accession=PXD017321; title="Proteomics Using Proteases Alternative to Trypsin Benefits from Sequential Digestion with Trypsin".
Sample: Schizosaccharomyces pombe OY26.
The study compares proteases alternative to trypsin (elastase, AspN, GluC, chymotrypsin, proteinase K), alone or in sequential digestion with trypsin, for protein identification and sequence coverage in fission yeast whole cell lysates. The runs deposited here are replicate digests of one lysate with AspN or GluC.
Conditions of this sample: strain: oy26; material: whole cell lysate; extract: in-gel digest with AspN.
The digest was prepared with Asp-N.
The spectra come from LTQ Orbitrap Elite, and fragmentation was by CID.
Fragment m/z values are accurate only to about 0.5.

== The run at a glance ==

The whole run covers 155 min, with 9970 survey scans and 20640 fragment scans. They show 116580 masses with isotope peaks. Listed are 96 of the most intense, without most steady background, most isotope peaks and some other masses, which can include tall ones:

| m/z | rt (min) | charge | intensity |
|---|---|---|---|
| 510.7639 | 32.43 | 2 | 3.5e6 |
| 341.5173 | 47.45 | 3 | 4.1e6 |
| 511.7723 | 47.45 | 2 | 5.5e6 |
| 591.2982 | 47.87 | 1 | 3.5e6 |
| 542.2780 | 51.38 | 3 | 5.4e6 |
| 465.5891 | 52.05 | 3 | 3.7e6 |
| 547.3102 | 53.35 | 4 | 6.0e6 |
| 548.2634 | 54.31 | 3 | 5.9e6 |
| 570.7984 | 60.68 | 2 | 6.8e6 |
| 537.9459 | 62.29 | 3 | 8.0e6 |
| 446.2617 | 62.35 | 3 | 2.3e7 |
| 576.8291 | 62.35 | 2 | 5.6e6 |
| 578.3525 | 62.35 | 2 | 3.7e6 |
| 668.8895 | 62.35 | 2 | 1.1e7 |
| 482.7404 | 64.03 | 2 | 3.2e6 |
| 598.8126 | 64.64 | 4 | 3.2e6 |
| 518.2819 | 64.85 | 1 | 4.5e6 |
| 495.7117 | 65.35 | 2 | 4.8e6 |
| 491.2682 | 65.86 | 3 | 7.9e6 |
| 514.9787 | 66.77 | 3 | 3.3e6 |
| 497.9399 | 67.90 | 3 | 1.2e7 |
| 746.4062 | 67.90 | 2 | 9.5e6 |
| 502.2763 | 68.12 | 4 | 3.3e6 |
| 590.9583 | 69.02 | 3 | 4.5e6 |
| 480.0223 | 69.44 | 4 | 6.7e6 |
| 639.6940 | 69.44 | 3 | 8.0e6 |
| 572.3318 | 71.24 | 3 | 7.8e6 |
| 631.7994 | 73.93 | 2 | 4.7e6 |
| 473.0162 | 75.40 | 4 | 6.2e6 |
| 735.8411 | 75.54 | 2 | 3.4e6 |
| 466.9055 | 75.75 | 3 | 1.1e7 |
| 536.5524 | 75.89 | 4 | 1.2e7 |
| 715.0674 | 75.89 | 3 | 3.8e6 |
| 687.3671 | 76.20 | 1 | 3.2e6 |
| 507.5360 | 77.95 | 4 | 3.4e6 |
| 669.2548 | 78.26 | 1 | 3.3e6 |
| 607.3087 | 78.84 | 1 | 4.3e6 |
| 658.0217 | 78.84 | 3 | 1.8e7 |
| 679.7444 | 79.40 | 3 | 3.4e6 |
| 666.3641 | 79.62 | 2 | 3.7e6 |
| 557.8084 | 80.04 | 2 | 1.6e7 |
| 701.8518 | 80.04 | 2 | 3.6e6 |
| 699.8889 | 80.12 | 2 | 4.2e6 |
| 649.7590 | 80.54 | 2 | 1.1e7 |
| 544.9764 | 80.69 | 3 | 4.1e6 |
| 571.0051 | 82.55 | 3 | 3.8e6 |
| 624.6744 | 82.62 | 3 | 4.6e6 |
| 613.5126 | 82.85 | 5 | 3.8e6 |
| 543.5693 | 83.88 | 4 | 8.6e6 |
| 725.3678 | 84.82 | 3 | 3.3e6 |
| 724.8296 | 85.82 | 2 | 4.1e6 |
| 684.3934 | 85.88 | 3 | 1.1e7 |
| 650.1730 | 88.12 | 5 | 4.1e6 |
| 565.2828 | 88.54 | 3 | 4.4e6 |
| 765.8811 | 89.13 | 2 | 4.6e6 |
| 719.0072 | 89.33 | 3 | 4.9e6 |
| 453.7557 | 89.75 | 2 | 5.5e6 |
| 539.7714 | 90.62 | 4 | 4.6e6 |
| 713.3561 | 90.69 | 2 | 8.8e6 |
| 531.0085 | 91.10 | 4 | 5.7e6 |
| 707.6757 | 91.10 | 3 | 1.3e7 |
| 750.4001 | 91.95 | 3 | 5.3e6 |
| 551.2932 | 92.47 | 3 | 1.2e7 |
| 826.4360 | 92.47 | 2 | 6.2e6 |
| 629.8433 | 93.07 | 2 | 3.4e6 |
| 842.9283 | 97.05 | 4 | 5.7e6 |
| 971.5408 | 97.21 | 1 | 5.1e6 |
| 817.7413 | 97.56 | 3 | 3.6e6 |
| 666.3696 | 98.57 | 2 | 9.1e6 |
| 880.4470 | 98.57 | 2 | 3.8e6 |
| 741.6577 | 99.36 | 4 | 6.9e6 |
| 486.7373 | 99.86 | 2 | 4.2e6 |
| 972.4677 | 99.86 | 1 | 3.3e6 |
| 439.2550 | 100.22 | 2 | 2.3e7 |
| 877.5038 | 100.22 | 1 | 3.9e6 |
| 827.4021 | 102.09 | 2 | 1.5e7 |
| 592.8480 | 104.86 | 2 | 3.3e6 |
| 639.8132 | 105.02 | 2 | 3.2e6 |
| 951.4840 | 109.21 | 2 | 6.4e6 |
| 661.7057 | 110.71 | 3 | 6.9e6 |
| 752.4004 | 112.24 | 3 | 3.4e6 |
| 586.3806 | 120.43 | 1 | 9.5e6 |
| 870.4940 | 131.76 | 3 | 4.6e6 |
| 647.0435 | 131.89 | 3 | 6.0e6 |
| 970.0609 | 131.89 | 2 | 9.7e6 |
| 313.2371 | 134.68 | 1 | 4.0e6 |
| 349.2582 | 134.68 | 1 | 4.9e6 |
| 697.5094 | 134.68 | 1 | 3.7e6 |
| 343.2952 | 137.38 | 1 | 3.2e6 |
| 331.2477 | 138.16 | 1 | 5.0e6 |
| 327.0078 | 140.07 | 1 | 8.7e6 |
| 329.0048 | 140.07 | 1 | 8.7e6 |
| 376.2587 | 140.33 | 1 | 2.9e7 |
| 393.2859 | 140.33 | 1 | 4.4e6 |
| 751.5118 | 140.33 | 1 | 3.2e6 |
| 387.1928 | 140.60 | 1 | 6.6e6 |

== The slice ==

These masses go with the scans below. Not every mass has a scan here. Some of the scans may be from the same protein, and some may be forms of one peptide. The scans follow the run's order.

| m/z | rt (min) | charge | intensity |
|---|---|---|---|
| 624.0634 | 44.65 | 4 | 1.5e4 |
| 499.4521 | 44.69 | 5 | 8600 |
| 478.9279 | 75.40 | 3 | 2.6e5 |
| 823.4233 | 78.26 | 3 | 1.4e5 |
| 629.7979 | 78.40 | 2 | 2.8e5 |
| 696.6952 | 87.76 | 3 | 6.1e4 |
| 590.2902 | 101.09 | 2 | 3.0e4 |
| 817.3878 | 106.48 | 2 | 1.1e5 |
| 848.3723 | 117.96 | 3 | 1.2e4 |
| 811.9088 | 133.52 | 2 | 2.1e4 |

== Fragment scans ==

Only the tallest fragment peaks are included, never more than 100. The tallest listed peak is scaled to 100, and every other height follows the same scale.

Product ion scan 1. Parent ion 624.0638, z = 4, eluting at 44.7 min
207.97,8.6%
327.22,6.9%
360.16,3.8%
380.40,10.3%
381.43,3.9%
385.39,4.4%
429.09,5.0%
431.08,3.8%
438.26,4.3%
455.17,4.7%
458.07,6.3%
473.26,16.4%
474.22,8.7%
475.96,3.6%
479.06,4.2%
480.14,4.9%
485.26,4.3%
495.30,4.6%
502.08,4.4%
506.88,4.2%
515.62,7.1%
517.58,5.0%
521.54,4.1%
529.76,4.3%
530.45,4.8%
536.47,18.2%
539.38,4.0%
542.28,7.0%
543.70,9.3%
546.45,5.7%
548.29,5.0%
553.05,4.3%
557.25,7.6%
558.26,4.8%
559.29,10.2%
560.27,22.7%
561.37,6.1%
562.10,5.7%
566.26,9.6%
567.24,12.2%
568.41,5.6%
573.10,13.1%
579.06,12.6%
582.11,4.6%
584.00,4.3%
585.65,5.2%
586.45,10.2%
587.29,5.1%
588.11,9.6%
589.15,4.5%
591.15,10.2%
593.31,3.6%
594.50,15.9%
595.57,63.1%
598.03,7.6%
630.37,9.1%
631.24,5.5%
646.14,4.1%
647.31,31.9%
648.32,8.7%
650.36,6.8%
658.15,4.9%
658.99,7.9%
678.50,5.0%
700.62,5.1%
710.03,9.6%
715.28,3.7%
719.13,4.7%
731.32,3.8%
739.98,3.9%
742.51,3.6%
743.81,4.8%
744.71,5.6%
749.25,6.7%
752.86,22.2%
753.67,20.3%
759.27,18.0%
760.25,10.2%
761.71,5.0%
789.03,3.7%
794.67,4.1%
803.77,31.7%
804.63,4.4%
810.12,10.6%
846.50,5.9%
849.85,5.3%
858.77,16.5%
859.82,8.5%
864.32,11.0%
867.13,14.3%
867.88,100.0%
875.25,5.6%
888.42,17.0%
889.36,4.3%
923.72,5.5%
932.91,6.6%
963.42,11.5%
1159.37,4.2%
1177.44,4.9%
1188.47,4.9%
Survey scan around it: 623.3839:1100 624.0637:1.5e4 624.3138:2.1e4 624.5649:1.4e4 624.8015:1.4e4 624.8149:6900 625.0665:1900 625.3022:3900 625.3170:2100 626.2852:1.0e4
Possible sequences:
#1 DSRVTAEETSTKPSEDLSSPTKK (prob. 99%)
Assignments: 380.40 b7 2+; 473.26 y4; 559.29 b5; 560.27 y5; 561.37 y5 13C; 630.37 b6 or y6-NH3; 647.31 y6; 648.32 y6 13C; 658.99 y12 2+; 752.86 y14 2+; 759.27 b7; 760.25 b7 13C; 803.77 y15 2+; 810.12 b15 2+; 867.88 y16 2+ or b16 2+; 888.42 b8; 889.36 b8 13C; 1177.44 b11; 1188.47 y11

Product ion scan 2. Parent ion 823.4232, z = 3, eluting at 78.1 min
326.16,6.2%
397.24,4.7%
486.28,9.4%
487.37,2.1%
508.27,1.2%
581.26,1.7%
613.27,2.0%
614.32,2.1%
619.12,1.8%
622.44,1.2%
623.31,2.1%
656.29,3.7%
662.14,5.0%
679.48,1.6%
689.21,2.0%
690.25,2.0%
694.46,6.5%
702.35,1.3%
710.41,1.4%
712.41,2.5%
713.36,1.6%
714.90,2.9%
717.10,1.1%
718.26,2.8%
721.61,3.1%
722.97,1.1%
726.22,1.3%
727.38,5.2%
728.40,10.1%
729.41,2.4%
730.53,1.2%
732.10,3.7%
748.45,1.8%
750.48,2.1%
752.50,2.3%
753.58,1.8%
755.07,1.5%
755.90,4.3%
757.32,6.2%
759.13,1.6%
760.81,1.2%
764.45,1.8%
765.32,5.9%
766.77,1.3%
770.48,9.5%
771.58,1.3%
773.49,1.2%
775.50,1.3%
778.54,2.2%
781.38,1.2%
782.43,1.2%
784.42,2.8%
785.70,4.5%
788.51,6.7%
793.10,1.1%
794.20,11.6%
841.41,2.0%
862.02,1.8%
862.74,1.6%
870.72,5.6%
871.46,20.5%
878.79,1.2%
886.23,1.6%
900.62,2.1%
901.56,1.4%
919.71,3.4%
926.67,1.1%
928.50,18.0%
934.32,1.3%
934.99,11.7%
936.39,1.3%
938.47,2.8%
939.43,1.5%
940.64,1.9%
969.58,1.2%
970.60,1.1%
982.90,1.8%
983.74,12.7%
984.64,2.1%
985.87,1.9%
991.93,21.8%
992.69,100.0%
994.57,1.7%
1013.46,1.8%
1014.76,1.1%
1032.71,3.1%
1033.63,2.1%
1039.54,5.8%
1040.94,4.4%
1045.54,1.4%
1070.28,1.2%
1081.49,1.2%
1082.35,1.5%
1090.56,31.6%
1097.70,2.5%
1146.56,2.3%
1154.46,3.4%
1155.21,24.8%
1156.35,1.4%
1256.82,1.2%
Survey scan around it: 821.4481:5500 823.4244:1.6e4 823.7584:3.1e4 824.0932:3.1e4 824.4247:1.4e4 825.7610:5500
Possible sequences:
#1 DPKEEEPITKPYTVINQPVEAA (prob. 95%)
Assignments: 486.28 y5; 487.37 y5 13C; 614.32 y6; 728.40 y7 or b6; 770.48 b20 3+; 794.20 b21 3+; 841.41 y8; 938.47 b8; 939.43 b8 13C; 991.93 b17 2+; 1039.54 b9; 1090.56 b19 2+

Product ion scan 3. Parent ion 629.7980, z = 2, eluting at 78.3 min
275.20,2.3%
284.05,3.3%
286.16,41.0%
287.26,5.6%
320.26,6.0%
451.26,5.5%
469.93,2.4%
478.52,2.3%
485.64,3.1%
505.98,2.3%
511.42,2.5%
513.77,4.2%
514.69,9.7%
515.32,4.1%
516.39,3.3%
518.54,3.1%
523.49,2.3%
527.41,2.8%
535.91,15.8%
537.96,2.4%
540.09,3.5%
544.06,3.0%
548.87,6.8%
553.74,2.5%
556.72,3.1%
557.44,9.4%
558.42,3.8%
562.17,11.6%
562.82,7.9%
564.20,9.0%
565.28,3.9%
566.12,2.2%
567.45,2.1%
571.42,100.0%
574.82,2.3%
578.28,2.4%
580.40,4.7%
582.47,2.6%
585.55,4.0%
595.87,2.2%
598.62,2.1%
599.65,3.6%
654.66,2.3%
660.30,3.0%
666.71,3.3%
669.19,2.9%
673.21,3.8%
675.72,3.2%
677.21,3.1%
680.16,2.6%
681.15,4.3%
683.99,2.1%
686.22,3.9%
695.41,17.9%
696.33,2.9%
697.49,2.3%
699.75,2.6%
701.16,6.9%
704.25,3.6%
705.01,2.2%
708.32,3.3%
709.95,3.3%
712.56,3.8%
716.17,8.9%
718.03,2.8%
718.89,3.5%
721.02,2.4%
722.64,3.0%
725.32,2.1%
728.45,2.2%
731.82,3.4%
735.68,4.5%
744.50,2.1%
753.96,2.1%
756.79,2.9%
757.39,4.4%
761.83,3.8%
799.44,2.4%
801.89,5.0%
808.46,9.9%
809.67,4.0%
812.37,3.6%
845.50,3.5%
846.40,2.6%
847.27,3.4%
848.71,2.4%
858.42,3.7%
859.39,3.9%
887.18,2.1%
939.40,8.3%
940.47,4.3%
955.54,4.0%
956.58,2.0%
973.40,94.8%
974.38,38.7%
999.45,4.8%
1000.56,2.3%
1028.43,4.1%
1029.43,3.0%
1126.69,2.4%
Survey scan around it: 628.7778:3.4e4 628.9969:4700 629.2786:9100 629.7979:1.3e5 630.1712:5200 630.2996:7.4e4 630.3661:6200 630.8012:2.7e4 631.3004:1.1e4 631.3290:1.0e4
Possible sequences:
#1 DGFMIHSGQPAV (prob. 99%)
Assignments: 286.16 y3; 451.26 b4; 535.91 b10 2+; 564.20 b5; 565.28 b5 13C; 571.42 b11 2+; 695.41 y7; 696.33 y7 13C; 808.46 y8; 939.40 y9; 940.47 y9 13C; 973.40 b9; 974.38 b9 13C

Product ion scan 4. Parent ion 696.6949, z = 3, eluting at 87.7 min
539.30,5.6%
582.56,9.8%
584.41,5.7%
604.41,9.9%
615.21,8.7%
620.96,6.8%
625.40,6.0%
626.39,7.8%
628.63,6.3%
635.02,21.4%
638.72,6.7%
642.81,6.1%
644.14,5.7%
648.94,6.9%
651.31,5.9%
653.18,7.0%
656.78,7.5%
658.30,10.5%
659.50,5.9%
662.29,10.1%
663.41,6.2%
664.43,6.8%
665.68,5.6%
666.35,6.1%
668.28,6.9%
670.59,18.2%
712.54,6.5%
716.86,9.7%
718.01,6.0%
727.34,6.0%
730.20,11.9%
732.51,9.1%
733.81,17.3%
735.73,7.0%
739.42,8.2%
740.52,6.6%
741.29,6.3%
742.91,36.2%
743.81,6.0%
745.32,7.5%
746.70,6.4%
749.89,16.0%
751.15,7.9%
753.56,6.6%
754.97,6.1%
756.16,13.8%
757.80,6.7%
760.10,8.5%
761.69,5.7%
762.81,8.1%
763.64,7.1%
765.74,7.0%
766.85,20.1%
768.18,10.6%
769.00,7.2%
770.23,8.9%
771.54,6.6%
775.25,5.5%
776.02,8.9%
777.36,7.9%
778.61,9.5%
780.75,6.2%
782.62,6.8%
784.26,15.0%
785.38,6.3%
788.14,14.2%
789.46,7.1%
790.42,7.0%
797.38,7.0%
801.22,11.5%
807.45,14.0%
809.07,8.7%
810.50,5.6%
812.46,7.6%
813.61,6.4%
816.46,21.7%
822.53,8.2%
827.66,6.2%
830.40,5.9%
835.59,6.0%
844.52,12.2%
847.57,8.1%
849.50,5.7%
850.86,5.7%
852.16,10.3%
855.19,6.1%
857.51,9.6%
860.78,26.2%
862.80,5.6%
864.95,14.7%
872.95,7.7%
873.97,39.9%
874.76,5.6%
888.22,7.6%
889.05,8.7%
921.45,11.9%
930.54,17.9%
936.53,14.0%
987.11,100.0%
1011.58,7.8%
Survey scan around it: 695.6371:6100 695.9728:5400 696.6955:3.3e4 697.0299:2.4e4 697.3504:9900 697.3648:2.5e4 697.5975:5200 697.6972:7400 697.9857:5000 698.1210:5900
Possible sequences:
#1 DLIDFSETRPLAQASRATP (prob. 99%)
Assignments: 730.20 y7; 742.91 y14 2+; 784.26 y8-NH3; 785.38 y8-NH3 13C; 801.22 y8; 816.46 y15 2+; 873.97 y16 2+; 921.45 b8 or y17-H2O 2+; 930.54 y17 2+; 936.53 b17 2+; 987.11 y18 2+ or b18 2+

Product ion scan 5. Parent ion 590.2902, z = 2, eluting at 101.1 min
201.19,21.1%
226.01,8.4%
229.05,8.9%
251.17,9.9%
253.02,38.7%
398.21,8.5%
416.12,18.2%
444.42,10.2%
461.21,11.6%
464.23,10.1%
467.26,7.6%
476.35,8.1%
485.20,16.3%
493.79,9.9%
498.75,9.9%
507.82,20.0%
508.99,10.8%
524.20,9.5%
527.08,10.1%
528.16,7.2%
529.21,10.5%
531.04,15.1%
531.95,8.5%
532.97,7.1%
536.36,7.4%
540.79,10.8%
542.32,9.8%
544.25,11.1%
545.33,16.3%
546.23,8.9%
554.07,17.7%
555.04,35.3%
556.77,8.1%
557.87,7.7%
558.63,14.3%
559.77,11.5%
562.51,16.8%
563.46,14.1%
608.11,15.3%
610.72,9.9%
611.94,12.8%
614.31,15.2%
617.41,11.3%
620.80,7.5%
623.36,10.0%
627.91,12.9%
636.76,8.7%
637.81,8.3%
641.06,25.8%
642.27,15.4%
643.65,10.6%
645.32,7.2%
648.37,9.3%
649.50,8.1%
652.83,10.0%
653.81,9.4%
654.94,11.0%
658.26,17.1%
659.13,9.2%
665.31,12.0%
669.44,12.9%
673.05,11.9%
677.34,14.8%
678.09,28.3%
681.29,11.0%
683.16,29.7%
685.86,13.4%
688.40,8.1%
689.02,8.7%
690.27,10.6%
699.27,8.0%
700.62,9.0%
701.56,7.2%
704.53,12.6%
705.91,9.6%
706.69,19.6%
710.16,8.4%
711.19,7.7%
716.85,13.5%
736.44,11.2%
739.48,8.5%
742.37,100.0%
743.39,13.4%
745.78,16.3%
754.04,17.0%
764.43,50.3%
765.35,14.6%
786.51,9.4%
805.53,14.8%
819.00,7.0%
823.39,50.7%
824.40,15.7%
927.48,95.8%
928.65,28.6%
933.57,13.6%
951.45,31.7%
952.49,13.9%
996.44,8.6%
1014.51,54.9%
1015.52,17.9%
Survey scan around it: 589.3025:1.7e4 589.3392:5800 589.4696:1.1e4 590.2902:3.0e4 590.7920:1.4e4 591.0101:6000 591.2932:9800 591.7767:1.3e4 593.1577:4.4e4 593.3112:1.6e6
Possible sequences:
#1 DIKPYFYSF (prob. 99%)
Assignments: 201.19 a2; 229.05 b2; 253.02 y2; 398.21 y3-H2O; 416.12 y3; 467.26 y7-H2O 2+; 617.41 b5; 764.43 b6; 765.35 b6 13C; 823.39 y6; 824.40 y6 13C; 927.48 b7; 928.65 b7 13C; 951.45 y7; 952.49 y7 13C; 1014.51 b8; 1015.52 b8 13C

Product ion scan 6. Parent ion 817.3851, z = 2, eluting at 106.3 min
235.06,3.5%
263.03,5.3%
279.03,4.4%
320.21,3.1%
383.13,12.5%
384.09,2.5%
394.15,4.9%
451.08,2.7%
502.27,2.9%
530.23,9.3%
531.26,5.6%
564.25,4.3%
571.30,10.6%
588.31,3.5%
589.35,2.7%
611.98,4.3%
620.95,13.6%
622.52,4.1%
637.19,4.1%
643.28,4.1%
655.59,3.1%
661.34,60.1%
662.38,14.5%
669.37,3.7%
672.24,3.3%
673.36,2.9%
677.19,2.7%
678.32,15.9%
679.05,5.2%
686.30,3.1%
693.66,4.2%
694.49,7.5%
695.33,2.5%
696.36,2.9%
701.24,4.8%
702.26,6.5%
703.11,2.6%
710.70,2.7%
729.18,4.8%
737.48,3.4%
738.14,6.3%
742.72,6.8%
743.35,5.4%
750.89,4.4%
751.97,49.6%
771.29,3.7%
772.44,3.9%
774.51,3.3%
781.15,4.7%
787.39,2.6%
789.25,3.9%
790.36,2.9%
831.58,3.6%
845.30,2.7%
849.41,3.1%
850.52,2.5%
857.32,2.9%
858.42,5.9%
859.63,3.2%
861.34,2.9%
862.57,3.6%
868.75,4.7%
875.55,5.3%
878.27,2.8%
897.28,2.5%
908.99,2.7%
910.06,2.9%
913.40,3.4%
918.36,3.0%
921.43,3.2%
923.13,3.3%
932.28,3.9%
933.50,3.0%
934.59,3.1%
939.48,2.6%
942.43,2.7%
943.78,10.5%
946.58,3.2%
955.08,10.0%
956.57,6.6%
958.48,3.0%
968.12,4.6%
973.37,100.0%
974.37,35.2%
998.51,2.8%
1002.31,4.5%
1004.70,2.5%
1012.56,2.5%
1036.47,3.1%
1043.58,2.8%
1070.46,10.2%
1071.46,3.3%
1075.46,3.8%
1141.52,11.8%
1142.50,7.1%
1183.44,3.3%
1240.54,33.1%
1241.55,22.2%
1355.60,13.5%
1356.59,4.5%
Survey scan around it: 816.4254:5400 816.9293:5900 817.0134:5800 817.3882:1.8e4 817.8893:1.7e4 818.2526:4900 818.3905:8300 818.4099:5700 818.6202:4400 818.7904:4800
Against scan 3, this peptide measures about 375.17 Da heavier. Shared peaks include scan 3's b4, b9 and b11 2+. Moved by the same mass: that scan's y3 to 661.34 (y6 here).
Possible sequences:
#1 DGFMIHSGQPAVDFI (prob. 99%)
Assignments: 320.21 b3; 394.15 y3; 451.08 b4; 571.30 b11 2+; 620.95 b12 2+; 643.28 y6-H2O; 661.34 y6; 662.38 y6 13C; 678.32 b13 2+; 701.24 b6; 751.97 b14 2+; 845.30 b8; 973.37 b9; 974.37 b9 13C; 1070.46 b10 or y10; 1141.52 b11; 1142.50 b11 13C; 1240.54 b12; 1241.55 b12 13C; 1355.60 b13; 1356.59 b13 13C

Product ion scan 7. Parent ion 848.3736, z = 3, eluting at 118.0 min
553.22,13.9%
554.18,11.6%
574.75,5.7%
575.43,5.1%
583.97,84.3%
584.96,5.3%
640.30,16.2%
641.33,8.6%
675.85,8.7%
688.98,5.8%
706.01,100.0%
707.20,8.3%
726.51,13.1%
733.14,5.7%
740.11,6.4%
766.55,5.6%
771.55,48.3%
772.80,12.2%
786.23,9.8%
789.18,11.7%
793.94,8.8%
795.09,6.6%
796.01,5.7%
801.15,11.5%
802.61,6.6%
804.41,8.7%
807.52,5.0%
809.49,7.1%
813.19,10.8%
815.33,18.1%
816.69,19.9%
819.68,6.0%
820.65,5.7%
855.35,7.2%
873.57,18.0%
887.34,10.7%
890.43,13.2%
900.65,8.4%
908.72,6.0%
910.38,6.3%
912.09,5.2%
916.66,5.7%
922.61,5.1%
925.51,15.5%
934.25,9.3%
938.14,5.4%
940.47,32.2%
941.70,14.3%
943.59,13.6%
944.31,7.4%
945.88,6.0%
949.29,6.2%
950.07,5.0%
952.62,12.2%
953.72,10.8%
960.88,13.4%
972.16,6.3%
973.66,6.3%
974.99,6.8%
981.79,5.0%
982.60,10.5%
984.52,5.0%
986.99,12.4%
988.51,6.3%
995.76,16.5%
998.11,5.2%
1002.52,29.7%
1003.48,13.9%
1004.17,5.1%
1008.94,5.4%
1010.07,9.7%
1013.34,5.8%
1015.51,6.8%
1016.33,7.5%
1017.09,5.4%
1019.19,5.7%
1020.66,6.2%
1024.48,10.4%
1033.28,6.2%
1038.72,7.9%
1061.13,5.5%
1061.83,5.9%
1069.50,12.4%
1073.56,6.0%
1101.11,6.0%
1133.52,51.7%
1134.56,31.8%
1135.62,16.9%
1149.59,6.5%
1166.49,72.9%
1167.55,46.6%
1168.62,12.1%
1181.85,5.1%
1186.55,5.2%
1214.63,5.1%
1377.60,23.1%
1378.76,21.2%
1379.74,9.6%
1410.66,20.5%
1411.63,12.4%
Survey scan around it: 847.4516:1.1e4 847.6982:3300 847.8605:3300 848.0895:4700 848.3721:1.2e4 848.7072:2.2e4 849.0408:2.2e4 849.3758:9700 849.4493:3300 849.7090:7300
Possible sequences:
#1 DKFYTAFEMPFPENWSFYSH (prob. 99%)
Assignments: 553.22 y4; 583.97 y9 2+; 640.30 y5; 641.33 y5 13C; 706.01 y11 2+; 726.51 b6; 771.55 y12 2+; 873.57 b7; 940.47 y7; 943.59 b15-H2O 2+; 952.62 b15 2+; 984.52 b8-H2O; 995.76 y16 2+ or b16 2+; 1002.52 b8; 1003.48 b8 13C; 1069.50 y8; 1133.52 b9; 1134.56 b9 13C; 1166.49 y9; 1167.55 y9 13C; 1214.63 y19 2+; 1377.60 b11; 1378.76 b11 13C; 1410.66 y11; 1411.63 y11 13C

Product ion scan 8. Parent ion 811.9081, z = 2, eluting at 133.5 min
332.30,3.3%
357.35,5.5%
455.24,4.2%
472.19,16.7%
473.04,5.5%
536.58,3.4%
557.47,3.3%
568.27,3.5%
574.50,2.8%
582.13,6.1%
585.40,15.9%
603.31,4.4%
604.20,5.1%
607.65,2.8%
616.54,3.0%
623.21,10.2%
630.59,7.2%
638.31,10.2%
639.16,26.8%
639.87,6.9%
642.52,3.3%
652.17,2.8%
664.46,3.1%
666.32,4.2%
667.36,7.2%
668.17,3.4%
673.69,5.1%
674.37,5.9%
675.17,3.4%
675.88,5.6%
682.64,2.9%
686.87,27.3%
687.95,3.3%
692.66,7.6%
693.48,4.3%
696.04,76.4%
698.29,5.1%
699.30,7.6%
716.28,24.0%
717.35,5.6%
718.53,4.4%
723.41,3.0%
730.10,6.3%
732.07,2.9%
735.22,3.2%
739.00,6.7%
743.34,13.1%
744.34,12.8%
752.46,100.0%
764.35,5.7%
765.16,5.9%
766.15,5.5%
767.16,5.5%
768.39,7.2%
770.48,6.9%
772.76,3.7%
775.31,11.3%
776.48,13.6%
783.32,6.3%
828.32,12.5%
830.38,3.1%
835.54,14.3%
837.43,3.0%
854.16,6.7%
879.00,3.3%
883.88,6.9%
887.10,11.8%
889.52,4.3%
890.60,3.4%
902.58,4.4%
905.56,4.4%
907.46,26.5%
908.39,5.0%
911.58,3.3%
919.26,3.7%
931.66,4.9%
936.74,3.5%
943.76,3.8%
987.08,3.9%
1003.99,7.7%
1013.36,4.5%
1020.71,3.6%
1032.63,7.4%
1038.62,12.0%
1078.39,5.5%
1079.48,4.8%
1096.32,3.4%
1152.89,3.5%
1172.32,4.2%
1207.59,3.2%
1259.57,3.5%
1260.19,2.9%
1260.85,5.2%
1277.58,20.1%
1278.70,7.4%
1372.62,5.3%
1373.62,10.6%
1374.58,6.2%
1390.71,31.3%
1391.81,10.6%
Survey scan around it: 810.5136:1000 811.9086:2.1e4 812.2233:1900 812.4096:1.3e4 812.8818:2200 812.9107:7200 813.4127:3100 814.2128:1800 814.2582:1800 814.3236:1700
Possible sequences:
#1 DINELMNTFQALIT (prob. 99%)
Assignments: 455.24 b4-NH3; 472.19 b4; 473.04 b4 13C; 568.27 b5-NH3; 585.40 b5; 674.37 y6-H2O; 698.29 b6-H2O; 699.30 b6-NH3; 716.28 b6; 717.35 b6 13C; 775.31 y7-H2O; 776.48 y7-NH3; 830.38 b7; 889.52 y8-H2O; 907.46 y8; 908.39 y8 13C; 1038.62 y9; 1078.39 b9; 1259.57 b11-H2O; 1277.58 b11; 1278.70 b11 13C; 1372.62 b12-H2O; 1373.62 b12-NH3; 1374.58 b12-NH3 13C; 1390.71 b12; 1391.81 b12 13C

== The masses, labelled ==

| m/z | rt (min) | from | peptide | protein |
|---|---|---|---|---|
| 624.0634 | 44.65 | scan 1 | DSRVTAEETSTKPSEDLSSPTKK | SPBC28F2.11 |
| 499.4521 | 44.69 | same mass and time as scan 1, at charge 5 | DSRVTAEETSTKPSEDLSSPTKK | SPBC28F2.11 |
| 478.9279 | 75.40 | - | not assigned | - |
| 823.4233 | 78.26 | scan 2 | DPKEEEPITKPYTVINQPVEAA | rps3 |
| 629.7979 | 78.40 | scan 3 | DGFMIHSGQPAV | rps3 |
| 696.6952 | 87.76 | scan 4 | DLIDFSETRPLAQASRATP | SPBC28F2.11 |
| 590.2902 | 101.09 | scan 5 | DIKPYFYSF | vps1302 |
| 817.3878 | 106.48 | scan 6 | DGFMIHSGQPAVDFI | rps3 |
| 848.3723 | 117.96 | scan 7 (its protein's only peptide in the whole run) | DKFYTAFEMPFPENWSFYSH | omh1 (rests on one peptide) |
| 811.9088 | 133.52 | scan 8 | DINELMNTFQALIT | vps1302 |

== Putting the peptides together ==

- Scans 1 and 4: 2 peptides of HMG box-containing protein C28F2.11 (SPBC28F2.11, Q9USU7). These scans cover residues 197-238 of its 310 residues.
- Scans 2, 3 and 6: 3 peptides of Small ribosomal subunit protein uS3 (rps3, O60128). These scans cover residues 156-170 and 211-232 of its 249 residues.
- Scans 5 and 8: 2 peptides of Intermembrane lipid transfer protein vps1302 (vps1302, O42926). These scans cover residues 226-239 and 2124-2132 of its 3131 residues.